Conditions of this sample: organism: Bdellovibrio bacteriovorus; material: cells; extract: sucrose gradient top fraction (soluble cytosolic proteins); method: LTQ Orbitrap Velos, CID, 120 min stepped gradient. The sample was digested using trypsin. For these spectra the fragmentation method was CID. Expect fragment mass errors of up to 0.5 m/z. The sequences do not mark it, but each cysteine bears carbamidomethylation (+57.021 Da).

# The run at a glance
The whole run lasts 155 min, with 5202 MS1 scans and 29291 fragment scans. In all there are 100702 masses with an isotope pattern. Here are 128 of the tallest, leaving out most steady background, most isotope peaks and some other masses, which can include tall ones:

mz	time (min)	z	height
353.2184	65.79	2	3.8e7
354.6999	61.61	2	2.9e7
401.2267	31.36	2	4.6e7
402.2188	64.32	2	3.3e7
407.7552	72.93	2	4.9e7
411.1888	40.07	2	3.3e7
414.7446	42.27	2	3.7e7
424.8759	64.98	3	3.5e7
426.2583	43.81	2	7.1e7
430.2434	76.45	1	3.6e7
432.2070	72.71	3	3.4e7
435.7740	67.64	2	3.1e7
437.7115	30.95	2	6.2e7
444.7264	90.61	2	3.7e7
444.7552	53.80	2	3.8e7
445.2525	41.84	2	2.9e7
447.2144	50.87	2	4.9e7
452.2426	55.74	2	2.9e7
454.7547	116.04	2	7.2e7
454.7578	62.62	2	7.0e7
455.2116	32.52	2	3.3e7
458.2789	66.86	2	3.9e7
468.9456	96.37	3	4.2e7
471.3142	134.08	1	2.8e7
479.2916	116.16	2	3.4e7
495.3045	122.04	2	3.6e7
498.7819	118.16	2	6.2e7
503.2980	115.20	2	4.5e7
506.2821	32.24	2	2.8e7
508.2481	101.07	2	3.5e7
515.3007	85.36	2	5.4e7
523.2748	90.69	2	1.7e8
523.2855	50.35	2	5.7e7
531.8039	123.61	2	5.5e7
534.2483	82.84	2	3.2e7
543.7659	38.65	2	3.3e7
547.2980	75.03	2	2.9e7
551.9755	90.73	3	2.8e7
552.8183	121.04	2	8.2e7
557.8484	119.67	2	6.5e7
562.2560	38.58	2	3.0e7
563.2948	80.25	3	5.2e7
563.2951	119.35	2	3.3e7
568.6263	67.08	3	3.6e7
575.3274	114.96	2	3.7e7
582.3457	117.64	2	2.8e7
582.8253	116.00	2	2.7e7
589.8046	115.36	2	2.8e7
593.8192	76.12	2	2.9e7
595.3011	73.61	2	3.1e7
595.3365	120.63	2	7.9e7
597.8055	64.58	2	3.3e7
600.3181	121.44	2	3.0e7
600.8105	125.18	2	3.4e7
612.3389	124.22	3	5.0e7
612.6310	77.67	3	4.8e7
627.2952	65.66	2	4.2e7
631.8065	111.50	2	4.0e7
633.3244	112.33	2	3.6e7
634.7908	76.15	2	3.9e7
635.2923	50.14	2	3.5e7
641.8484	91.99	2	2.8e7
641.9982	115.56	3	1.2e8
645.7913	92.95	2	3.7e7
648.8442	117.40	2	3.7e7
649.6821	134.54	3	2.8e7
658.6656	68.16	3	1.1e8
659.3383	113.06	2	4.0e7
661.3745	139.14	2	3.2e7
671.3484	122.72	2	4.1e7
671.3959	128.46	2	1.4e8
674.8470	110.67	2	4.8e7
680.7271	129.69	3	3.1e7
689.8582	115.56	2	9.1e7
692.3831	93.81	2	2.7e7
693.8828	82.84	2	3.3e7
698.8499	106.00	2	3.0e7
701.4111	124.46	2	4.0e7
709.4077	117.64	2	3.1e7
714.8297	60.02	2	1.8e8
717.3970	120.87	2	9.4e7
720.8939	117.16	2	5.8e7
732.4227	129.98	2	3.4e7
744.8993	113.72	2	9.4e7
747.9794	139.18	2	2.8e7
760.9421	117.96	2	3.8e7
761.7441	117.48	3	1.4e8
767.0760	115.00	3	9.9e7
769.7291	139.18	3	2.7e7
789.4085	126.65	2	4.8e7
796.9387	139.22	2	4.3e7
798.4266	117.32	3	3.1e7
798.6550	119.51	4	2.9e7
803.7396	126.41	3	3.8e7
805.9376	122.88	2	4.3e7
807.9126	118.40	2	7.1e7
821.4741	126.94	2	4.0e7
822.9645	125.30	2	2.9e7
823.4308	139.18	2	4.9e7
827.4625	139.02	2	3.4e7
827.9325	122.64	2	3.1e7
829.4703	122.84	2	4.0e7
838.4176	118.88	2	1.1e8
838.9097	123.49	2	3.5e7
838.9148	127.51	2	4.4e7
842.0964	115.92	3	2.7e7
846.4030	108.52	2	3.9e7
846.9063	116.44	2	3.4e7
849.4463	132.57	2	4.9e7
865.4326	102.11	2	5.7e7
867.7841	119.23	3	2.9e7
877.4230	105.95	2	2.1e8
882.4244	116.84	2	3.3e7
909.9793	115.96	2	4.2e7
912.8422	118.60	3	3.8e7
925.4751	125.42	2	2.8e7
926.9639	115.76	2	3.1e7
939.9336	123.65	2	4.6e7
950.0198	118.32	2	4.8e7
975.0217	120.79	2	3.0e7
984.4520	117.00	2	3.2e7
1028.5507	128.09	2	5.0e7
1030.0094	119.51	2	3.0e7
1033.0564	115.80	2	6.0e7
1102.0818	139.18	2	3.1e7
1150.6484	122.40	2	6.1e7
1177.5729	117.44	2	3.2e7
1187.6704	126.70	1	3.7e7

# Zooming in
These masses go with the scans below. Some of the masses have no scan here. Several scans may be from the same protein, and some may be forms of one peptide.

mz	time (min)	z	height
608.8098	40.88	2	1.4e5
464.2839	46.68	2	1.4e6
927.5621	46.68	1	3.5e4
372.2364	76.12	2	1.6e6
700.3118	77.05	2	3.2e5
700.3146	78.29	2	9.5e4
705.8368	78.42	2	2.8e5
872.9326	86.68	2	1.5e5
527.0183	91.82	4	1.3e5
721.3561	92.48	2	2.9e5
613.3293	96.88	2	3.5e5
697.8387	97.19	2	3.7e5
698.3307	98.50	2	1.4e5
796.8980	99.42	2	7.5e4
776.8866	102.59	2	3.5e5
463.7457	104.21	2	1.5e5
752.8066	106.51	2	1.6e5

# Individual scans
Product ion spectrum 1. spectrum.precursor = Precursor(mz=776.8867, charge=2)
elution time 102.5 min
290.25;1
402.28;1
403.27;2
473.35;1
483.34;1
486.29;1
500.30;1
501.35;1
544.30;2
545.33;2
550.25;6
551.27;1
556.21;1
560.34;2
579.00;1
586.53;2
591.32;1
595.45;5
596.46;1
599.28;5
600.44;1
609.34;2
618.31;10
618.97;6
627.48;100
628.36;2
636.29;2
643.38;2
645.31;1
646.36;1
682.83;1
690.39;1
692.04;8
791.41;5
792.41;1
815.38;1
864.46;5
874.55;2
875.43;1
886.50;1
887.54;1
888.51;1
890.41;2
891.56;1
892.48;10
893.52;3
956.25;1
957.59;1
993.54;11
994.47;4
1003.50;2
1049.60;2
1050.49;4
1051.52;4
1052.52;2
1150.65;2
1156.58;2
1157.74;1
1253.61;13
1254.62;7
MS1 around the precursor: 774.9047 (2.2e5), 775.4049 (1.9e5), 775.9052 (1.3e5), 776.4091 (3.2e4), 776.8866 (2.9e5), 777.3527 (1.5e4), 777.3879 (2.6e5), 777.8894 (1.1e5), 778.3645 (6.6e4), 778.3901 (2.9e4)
Assignment: GLEPYTTQIM[Oxidation]IDR [very high]
Protein: Adventurous gliding motility protein U (agmU, Q6MMZ1)
Peak annotations: 403.27: y_3 | 550.25: y_4 | 791.41: y_6 | 892.48: y_7 | 993.54: y_8 | 1156.58: y_9 | 1253.61: y_10 | 627.48: y_10²⁺ | 692.04: y_11²⁺ | 1150.65: b_10 | 618.31: y_10-H2O²⁺ | 551.27: y_4 iso1 | 792.41: y_6 iso1 | 893.52: y_7 iso1 | 994.47: y_8 iso1 | 1157.74: y_9 iso1 | 1254.62: y_10 iso1

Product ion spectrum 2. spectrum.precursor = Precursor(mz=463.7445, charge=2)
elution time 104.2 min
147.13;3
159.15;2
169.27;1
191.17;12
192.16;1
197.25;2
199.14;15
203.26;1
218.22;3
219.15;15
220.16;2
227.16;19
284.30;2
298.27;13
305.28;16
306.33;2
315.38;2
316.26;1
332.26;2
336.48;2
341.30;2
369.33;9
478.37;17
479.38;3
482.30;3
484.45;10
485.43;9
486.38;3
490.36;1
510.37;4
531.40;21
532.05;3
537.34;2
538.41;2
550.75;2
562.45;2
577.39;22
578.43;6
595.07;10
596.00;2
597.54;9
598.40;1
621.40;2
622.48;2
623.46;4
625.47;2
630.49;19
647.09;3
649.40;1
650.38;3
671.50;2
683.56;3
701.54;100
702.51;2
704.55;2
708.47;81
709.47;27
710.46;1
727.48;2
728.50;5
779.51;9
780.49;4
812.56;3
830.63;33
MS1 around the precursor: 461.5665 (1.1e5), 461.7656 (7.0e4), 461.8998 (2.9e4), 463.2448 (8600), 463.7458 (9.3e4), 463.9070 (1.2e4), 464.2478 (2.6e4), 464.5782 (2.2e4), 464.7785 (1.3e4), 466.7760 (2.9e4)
Assignment: FAMVLSMK [very high]
Protein: Adventurous gliding motility protein U (agmU, Q6MMZ1)
Peak annotations: 147.13: y_1 | 478.37: y_4 | 577.39: y_5 | 708.47: y_6 | 779.51: y_7 | 219.15: b_2 | 562.45: b_5 | 780.49: b_7 | 191.17: a_2 | 621.40: a_6 | 479.38: y_4 iso1 | 578.43: y_5 iso1 | 709.47: y_6 iso1

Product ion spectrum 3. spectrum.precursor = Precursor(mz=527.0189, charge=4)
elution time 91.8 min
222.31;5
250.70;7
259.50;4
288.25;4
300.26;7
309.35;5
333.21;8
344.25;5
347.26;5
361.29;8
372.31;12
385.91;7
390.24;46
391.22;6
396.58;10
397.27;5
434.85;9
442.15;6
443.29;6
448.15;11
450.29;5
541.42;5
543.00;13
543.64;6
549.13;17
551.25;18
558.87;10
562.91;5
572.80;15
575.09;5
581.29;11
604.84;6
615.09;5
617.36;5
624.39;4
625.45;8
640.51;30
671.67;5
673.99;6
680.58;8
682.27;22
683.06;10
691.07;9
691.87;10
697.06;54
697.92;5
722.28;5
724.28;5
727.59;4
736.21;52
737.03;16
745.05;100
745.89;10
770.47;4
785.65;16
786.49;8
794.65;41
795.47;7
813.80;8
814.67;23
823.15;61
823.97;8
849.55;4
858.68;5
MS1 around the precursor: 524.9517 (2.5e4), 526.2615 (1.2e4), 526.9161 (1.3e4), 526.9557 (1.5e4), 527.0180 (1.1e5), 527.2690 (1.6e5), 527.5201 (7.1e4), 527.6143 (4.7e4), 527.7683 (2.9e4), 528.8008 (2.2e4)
Assignment: QVHPGDGTGLHFLEVGAGTGR [very high]
Protein: Ubiquinone/menaquinone biosynthesis protein (Bd2350, Q6MKN8)
Peak annotations: 333.21: y_3 | 390.24: y_4 | 736.21: y_15²⁺ | 691.07: b_7 | 396.58: b_8²⁺ | 680.58: b_13²⁺ | 745.05: b_14²⁺ | 794.65: b_15²⁺ | 823.15: b_16²⁺ | 391.22: y_4 iso1

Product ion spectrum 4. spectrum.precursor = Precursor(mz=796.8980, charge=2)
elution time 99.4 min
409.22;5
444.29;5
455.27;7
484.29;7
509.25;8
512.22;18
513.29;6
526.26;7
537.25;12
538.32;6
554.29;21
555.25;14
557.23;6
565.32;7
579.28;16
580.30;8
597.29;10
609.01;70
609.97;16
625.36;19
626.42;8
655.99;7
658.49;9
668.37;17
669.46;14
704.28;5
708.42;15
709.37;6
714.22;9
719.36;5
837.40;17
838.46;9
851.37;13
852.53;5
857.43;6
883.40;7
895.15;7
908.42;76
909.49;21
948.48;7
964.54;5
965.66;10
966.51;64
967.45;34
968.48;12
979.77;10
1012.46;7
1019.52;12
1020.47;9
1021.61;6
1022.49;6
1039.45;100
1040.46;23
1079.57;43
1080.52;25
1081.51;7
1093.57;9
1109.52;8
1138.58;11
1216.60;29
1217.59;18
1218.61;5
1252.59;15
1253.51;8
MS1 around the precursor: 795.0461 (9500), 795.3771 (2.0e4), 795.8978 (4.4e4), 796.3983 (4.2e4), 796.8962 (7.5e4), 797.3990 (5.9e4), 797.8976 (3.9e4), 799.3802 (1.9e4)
Assignment: VLQNVMGDGNNYLR [very high]
Protein: Rhs family protein (rhs, Q6MQX4)
Peak annotations: 565.32: y_4 | 851.37: y_7 | 908.42: y_8 | 1039.45: y_9 | 1138.58: y_10 | 1252.59: y_11 | 455.27: b_4 | 554.29: b_5 | 857.43: b_8 | 719.36: y_6-NH3 | 537.25: b_5-NH3 | 668.37: b_6-NH3 | 526.26: a_5 | 852.53: y_7 iso1 | 909.49: y_8 iso1 | 1040.46: y_9 iso1 | 1253.51: y_11 iso1

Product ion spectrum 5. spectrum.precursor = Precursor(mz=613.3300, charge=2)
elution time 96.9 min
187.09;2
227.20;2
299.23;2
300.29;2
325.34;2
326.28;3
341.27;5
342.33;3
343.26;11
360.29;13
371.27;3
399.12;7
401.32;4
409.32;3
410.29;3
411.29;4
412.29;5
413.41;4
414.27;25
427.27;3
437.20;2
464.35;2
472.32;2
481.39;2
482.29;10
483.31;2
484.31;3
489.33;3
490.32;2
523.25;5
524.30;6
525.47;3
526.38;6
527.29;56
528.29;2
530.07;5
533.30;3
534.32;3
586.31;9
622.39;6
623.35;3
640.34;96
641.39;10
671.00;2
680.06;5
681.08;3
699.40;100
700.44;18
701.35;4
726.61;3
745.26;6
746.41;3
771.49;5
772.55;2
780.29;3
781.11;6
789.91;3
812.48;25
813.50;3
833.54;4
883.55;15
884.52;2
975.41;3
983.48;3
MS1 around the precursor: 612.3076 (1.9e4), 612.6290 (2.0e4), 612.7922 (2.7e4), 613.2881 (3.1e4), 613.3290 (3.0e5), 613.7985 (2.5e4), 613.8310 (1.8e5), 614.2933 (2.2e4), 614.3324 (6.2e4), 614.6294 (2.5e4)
Assignment: DVQALLPENAR [very high]
Protein: Lipoprotein SmpA/OmlA domain-containing protein (Bd3069, Q6MIS9)
Peak annotations: 360.29: y_3 | 489.33: y_4 | 586.31: y_5 | 699.40: y_6 | 812.48: y_7 | 883.55: y_8 | 343.26: b_3 | 414.27: b_4 | 527.29: b_5 | 640.34: b_6 | 472.32: y_4-NH3 | 622.39: b_6-H2O | 187.09: a_2 | 528.29: b_5 iso1 | 641.39: b_6 iso1 | 700.44: y_6 iso1 | 813.50: y_7 iso1 | 884.52: y_8 iso1

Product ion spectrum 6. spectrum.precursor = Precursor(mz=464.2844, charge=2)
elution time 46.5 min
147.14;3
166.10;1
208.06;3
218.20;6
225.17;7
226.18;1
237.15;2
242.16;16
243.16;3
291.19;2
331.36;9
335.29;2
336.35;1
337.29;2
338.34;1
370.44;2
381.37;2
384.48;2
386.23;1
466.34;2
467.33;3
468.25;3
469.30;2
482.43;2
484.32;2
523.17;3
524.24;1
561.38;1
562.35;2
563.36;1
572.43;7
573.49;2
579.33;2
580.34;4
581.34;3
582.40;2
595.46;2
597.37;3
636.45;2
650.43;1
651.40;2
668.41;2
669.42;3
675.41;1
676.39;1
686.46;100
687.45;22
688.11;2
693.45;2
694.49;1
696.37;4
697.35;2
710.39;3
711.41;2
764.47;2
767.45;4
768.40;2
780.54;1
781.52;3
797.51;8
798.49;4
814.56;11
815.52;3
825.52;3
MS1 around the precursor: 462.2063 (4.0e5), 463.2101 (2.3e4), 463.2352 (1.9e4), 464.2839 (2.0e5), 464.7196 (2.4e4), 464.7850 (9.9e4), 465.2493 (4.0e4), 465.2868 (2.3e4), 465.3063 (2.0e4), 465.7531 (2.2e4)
Assignment: IQNQILAK [very high]
Protein: Adventurous gliding motility protein U (agmU, Q6MMZ1)
Peak annotations: 147.14: y_1 | 218.20: y_2 | 331.36: y_3 | 572.43: y_5 | 686.46: y_6 | 814.56: y_7 | 242.16: b_2 | 484.32: b_4 | 597.37: b_5 | 710.39: b_6 | 781.52: b_7 | 668.41: y_6-H2O | 669.42: y_6-NH3 | 797.51: y_7-NH3 | 225.17: b_2-NH3 | 467.33: b_4-NH3 | 579.33: b_5-H2O | 580.34: b_5-NH3 | 573.49: y_5 iso1 | 687.45: y_6 iso1 | 711.41: b_6 iso1 | 798.49: y_7-NH3 iso1 | 815.52: y_7 iso1

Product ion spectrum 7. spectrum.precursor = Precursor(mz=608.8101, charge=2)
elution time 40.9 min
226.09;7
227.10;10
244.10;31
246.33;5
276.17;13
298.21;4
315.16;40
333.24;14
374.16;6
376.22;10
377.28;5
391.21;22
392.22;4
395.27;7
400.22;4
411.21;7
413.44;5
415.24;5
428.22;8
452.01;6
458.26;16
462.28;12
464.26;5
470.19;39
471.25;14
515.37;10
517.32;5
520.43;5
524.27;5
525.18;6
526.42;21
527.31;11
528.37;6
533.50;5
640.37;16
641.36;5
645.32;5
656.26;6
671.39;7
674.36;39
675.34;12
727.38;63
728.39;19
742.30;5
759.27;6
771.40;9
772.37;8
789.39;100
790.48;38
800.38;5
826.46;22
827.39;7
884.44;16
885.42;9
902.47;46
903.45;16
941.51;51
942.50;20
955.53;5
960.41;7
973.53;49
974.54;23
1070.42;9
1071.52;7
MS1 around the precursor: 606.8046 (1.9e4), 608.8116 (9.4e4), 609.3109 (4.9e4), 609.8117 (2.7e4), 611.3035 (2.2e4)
Assignment: FQDVSAVHGTR [high]
Protein: Rhs family protein (rhs, Q6MQX4)
Peak annotations: 333.24: y_3 | 470.19: y_4 | 640.37: y_6 | 727.38: y_7 | 826.46: y_8 | 941.51: y_9 | 391.21: b_3 | 884.44: b_8 | 315.16: y_3-H2O | 526.42: y_10-H2O²⁺ | 374.16: b_3-NH3 | 462.28: a_4 | 276.17: b_2 or y_2 | 392.22: b_3 iso1 | 471.25: y_4 iso1 | 641.36: y_6 iso1 | 728.39: y_7 iso1 | 827.39: y_8 iso1 | 885.42: b_8 iso1 | 942.50: y_9 iso1

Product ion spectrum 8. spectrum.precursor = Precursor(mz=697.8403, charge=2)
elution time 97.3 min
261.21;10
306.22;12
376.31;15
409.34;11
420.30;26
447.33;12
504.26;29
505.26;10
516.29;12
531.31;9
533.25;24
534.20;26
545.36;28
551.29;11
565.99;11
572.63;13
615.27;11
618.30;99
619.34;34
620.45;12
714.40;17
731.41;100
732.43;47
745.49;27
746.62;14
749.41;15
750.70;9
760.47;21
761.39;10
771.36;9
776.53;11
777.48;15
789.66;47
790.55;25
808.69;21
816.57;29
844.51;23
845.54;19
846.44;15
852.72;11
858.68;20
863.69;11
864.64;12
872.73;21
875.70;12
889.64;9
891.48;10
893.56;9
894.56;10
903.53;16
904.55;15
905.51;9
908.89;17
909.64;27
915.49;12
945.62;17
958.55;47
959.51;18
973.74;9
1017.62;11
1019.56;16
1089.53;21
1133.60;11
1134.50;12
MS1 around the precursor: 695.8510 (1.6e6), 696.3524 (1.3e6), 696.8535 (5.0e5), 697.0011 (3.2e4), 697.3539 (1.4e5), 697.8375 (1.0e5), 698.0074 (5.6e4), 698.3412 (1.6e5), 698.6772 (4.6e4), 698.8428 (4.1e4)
Assignment: AAYMNILNGADNK [very high]
Protein: Adventurous gliding motility protein U (agmU, Q6MMZ1)
Peak annotations: 261.21: y_2 | 376.31: y_3 | 447.33: y_4 | 504.26: y_5 | 618.30: y_6 | 731.41: y_7 | 844.51: y_8 | 958.55: y_9 | 1089.53: y_10 | 545.36: y_10²⁺ | 306.22: b_3 | 551.29: b_5 | 777.48: b_7 | 891.48: b_8 | 1019.56: b_10 | 1134.50: b_11 | 714.40: y_7-NH3 | 533.25: b_5-H2O | 534.20: b_5-NH3 | 505.26: y_5 iso1 | 619.34: y_6 iso1 | 732.43: y_7 iso1 | 959.51: y_9 iso1

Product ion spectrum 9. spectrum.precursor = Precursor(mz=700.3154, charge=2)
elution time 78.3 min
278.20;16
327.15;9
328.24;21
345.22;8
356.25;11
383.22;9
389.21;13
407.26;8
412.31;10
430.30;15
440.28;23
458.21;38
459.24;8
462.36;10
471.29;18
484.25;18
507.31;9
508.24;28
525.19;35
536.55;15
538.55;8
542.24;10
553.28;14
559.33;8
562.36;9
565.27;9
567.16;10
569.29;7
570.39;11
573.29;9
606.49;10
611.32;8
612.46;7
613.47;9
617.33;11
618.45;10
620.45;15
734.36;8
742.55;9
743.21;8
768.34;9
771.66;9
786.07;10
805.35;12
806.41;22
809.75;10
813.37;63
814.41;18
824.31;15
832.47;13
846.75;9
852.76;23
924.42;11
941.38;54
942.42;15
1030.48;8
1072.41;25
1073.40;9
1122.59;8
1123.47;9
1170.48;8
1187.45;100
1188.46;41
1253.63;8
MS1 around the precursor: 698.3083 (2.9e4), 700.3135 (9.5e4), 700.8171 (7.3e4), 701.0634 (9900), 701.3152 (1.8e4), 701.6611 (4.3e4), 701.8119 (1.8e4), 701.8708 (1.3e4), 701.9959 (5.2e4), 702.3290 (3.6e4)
Assignment: VLDMQM[Oxidation]ASTEMK [very high]
Protein: Adventurous gliding motility protein U (agmU, Q6MMZ1)
Peak annotations: 278.20: y_2 | 407.26: y_3 | 508.24: y_4 | 813.37: y_7 | 941.38: y_8 | 471.29: y_8²⁺ | 1072.41: y_9 | 1187.45: y_10 | 328.24: b_3 | 459.24: b_4 | 734.36: b_6 | 805.35: b_7 | 1122.59: b_10 | 1253.63: b_11 | 389.21: y_3-H2O | 924.42: y_8-NH3 | 1170.48: y_10-NH3 | 569.29: b_5-H2O | 559.33: a_5 | 814.41: y_7 iso1 | 942.42: y_8 iso1 | 1073.40: y_9 iso1 | 1188.46: y_10 iso1

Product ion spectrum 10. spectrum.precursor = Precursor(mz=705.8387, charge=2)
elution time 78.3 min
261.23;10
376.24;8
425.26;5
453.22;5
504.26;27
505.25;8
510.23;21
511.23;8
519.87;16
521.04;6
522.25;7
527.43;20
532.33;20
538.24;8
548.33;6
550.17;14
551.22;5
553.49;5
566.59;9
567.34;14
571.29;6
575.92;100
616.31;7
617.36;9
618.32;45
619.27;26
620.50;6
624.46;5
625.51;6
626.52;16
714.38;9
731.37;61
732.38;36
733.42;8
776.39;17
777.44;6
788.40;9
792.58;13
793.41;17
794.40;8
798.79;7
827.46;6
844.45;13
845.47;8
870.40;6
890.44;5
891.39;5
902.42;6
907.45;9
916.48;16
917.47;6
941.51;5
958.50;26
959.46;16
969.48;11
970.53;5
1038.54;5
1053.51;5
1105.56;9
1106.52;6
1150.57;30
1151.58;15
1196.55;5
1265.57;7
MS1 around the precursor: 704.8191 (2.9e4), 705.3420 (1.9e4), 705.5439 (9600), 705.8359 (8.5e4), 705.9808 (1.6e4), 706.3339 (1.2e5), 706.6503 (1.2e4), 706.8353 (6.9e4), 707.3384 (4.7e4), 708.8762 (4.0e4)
Against scan 8, this peptide measures about 16.00 Da heavier. Recurring here: scan 8's y_2, y_3, y_5, y_6, y_7, y_8 and y_9. Shifted by that mass: scan 8's b_5 to 567.34, b_7 to 793.41, b_8 to 907.45, b_11 to 1150.57, y_10 to 1105.56.
Assignment: AAYM[Oxidation]NILNGADNK [very high]
Protein: Adventurous gliding motility protein U (agmU, Q6MMZ1)
Peak annotations: 261.23: y_2 | 376.24: y_3 | 504.26: y_5 | 618.32: y_6 | 731.37: y_7 | 844.45: y_8 | 958.50: y_9 | 1105.56: y_10 | 553.49: y_10²⁺ | 453.22: b_4 | 567.34: b_5 | 793.41: b_7 | 907.45: b_8 | 1150.57: b_11 | 714.38: y_7-NH3 | 827.46: y_8-NH3 | 941.51: y_9-NH3 | 550.17: b_5-NH3 | 776.39: b_7-NH3 | 890.44: b_8-NH3 | 425.26: a_4 | 505.25: y_5 iso1 | 551.22: b_5-NH3 iso1 | 732.38: y_7 iso1 | 777.44: b_7-NH3 iso1 | 794.40: b_7 iso1 | 845.47: y_8 iso1 | 959.46: y_9 iso1 | 1106.52: y_10 iso1 | 1151.58: b_11 iso1

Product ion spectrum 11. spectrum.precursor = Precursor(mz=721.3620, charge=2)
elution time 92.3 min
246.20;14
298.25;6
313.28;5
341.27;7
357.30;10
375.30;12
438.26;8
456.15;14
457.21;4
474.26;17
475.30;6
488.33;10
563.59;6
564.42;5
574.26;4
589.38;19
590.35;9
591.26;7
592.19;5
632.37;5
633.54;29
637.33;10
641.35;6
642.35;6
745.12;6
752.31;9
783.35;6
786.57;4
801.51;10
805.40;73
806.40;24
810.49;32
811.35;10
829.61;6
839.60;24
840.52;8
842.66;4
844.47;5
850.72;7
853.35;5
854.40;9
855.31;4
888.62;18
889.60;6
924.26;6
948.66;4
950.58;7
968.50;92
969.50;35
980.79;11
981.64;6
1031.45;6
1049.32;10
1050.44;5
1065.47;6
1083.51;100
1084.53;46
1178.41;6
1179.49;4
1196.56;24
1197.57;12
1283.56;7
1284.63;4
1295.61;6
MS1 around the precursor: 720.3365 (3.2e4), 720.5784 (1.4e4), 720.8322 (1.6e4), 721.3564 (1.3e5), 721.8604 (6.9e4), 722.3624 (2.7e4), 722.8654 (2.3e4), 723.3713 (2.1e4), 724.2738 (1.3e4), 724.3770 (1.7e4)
Assignment: TGSLDYDTTIEVK [high]
Protein: Lipoprotein SmpA/OmlA domain-containing protein (Bd3069, Q6MIS9)
Peak annotations: 375.30: y_3 | 488.33: y_4 | 589.38: y_5 | 805.40: y_7 | 968.50: y_8 | 1083.51: y_9 | 1283.56: y_11 | 474.26: b_5 | 637.33: b_6 | 752.31: b_7 | 853.35: b_8 | 1295.61: b_12 | 357.30: y_3-H2O | 950.58: y_8-H2O | 1065.47: y_9-H2O | 633.54: y_11-H2O²⁺ | 341.27: b_4-H2O | 456.15: b_5-H2O | 246.20: y_2 or b_3 | 1196.56: b_11 or y_10 | 475.30: b_5 iso1 | 590.35: y_5 iso1 | 806.40: y_7 iso1 | 969.50: y_8 iso1 | 1084.53: y_9 iso1 | 1284.63: y_11 iso1

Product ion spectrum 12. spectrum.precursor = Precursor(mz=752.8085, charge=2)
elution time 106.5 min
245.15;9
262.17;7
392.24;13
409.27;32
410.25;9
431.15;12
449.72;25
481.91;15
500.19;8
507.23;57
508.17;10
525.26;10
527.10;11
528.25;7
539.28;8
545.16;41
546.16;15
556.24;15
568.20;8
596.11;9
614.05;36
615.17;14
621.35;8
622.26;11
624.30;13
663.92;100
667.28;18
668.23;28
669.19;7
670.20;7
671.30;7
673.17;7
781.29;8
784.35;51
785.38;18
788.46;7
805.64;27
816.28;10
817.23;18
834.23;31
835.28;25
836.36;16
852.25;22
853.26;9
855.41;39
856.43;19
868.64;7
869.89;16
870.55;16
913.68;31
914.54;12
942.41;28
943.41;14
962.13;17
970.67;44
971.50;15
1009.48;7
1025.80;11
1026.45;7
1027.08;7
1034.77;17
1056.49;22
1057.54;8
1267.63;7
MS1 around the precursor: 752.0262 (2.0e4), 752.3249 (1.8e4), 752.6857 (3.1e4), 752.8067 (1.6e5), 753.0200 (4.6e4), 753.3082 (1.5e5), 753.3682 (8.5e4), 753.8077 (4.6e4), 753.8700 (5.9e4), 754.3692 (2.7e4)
Assignment: EDGM[Oxidation]NSAMPFFDK [very high]
Protein: Adventurous gliding motility protein U (agmU, Q6MMZ1)
Peak annotations: 262.17: y_2 | 409.27: y_3 | 556.24: y_4 | 784.35: y_6 | 855.41: y_7 | 942.41: y_8 | 1056.49: y_9 | 245.15: b_2 | 852.25: b_8 | 539.28: y_4-NH3 | 431.15: b_4-H2O | 545.16: b_5-H2O | 834.23: b_8-H2O | 410.25: y_3 iso1 | 785.38: y_6 iso1 | 853.26: b_8 iso1 | 856.43: y_7 iso1 | 943.41: y_8 iso1 | 1057.54: y_9 iso1

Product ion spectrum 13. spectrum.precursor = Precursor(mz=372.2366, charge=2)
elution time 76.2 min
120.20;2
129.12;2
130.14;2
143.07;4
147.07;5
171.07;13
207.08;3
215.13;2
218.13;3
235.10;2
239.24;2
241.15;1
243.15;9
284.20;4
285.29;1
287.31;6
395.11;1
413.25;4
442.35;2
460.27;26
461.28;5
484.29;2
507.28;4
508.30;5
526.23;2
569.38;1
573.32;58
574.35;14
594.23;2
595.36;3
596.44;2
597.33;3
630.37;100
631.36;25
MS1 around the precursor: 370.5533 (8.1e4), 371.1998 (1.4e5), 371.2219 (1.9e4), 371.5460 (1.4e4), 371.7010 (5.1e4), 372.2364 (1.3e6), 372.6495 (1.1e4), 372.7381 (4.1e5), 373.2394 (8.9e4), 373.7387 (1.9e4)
Assignment: LGLELAK [very high]
Protein: Adventurous gliding motility protein U (agmU, Q6MMZ1)
Peak annotations: 147.07: y_1 | 218.13: y_2 | 460.27: y_4 | 573.32: y_5 | 287.31: y_5²⁺ | 630.37: y_6 | 171.07: b_2 | 284.20: b_3 | 413.25: b_4 | 597.33: b_6 | 508.30: b_5-H2O | 143.07: a_2 | 461.28: y_4 iso1 | 574.35: y_5 iso1 | 631.36: y_6 iso1

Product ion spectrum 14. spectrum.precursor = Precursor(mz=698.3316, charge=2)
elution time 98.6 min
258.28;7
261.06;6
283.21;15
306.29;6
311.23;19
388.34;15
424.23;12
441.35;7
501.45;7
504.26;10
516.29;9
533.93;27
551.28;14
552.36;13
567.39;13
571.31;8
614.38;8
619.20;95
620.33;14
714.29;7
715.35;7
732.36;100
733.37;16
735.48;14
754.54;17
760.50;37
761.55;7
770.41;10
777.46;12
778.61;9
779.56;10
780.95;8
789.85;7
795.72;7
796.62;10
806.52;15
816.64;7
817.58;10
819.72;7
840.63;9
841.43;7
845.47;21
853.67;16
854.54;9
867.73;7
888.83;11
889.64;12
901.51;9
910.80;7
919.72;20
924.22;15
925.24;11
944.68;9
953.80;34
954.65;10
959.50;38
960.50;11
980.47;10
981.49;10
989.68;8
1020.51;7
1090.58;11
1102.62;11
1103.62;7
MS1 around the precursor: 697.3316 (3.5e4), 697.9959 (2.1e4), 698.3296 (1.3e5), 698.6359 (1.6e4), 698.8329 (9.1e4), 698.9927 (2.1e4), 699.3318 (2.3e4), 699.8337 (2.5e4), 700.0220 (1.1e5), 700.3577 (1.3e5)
Relative to scan 8, the neutral mass is about 0.98 Da heavier. The peaks in common include scan 8's b_3, b_5, b_7, y_2 and y_5.
Assignment: AAYMNILN[Deamidated]GADNK [very high]
Protein: Adventurous gliding motility protein U (agmU, Q6MMZ1)
Peak annotations: 261.06: y_2 | 504.26: y_5 | 619.20: y_6 | 732.36: y_7 | 845.47: y_8 | 959.50: y_9 | 1090.58: y_10 | 306.29: b_3 | 551.28: b_5 | 777.46: b_7 | 1020.51: b_10 | 714.29: y_7-H2O | 620.33: y_6 iso1 | 733.37: y_7 iso1 | 960.50: y_9 iso1

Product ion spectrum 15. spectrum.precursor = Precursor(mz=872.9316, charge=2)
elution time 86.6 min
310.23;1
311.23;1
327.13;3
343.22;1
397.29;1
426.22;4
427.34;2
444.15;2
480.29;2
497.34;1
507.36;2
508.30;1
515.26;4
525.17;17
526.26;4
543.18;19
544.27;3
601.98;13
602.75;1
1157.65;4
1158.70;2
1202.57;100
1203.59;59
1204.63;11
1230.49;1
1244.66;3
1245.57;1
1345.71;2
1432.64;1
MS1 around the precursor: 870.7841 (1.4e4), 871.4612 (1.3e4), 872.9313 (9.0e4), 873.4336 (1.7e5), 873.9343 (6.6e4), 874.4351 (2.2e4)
Assignment: VDQTVPPMAQYPAAEK [high]
Protein: Adventurous gliding motility protein U (agmU, Q6MMZ1)
Peak annotations: 1202.57: y_11 | 601.98: y_11²⁺ | 444.15: b_4 | 543.18: b_5 | 426.22: b_4-H2O | 525.17: b_5-H2O | 1203.59: y_11 iso1

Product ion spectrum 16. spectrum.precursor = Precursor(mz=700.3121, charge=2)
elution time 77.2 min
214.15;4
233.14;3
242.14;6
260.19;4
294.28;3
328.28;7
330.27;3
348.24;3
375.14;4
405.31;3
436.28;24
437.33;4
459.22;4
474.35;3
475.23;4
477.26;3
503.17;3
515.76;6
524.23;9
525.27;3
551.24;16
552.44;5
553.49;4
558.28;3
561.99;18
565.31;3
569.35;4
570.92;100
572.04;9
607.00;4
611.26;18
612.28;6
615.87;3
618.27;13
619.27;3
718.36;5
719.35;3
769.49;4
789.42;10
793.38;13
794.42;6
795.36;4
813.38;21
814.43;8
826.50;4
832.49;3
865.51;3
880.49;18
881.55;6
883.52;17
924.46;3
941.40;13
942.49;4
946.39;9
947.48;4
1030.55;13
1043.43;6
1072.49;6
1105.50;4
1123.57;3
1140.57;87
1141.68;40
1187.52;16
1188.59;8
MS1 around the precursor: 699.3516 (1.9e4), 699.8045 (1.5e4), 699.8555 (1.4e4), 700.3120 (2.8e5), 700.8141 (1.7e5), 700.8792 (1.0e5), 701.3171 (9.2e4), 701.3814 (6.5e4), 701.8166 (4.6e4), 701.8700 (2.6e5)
The same precursor as scan 9. A modification may sit on another residue here, which would move the fragments between the two sites. Shared peaks include scan 9's b_3, b_4, y_7, y_8, y_9 and y_10.
Assignment: VLDMQMASTEM[Oxidation]K [high] / QMPYSELDSSSR [very low]
Protein: Adventurous gliding motility protein U (agmU, Q6MMZ1)
Peak annotations, taking the likeliest candidate: 294.28: y_2 | 524.23: y_4 | 611.26: y_5 | 813.38: y_7 | 941.40: y_8 | 1072.49: y_9 | 1187.52: y_10 | 328.28: b_3 | 459.22: b_4 | 718.36: b_6 | 789.42: b_7 | 924.46: y_8-NH3 | 569.35: b_5-H2O | 525.27: y_4 iso1 | 612.28: y_5 iso1 | 719.35: b_6 iso1 | 814.43: y_7 iso1 | 942.49: y_8 iso1 | 1188.59: y_10 iso1

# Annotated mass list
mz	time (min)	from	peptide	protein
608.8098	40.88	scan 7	FQDVSAVHGTR	rhs
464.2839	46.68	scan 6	IQNQILAK	agmU
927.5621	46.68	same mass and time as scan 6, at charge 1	IQNQILAK	agmU
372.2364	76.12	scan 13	LGLELAK	agmU
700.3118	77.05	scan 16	VLDMQMASTEM[Oxidation]K	agmU
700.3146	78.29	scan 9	VLDMQM[Oxidation]ASTEMK	agmU
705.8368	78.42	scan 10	AAYM[Oxidation]NILNGADNK	agmU
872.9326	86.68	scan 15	VDQTVPPMAQYPAAEK	agmU
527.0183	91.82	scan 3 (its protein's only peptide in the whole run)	QVHPGDGTGLHFLEVGAGTGR	Ubiquinone/menaquinone biosynthesis protein (Q6MKN8) (rests on one peptide)
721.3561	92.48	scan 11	TGSLDYDTTIEVK	Lipoprotein SmpA/OmlA domain-containing protein (Q6MIS9)
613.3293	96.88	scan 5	DVQALLPENAR	Lipoprotein SmpA/OmlA domain-containing protein (Q6MIS9)
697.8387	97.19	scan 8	AAYMNILNGADNK	agmU
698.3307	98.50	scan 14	AAYMNILN[Deamidated]GADNK	agmU
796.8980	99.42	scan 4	VLQNVMGDGNNYLR	rhs
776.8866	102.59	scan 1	GLEPYTTQIM[Oxidation]IDR	agmU
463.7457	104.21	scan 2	FAMVLSMK	agmU
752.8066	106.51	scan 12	EDGM[Oxidation]NSAMPFFDK	agmU

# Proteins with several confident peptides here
- Scans 1, 2, 6, 8, 9, 10, 12, 13, 14, 15 and 16: 8 peptides of Adventurous gliding motility protein U (agmU, Q6MMZ1). These scans cover residues 727-739, 764-784, 841-848, 951-966, 1027-1033 and 1086-1110 of its 1237 residues.
- Scans 4 and 7: 2 peptides of Rhs family protein (rhs, Q6MQX4). These scans cover residues 401-411 and 447-460 of its 545 residues.
- Scans 5 and 11: 2 peptides of Lipoprotein SmpA/OmlA domain-containing protein (Bd3069, Q6MIS9). These scans cover residues 73-85 and 105-115 of its 157 residues.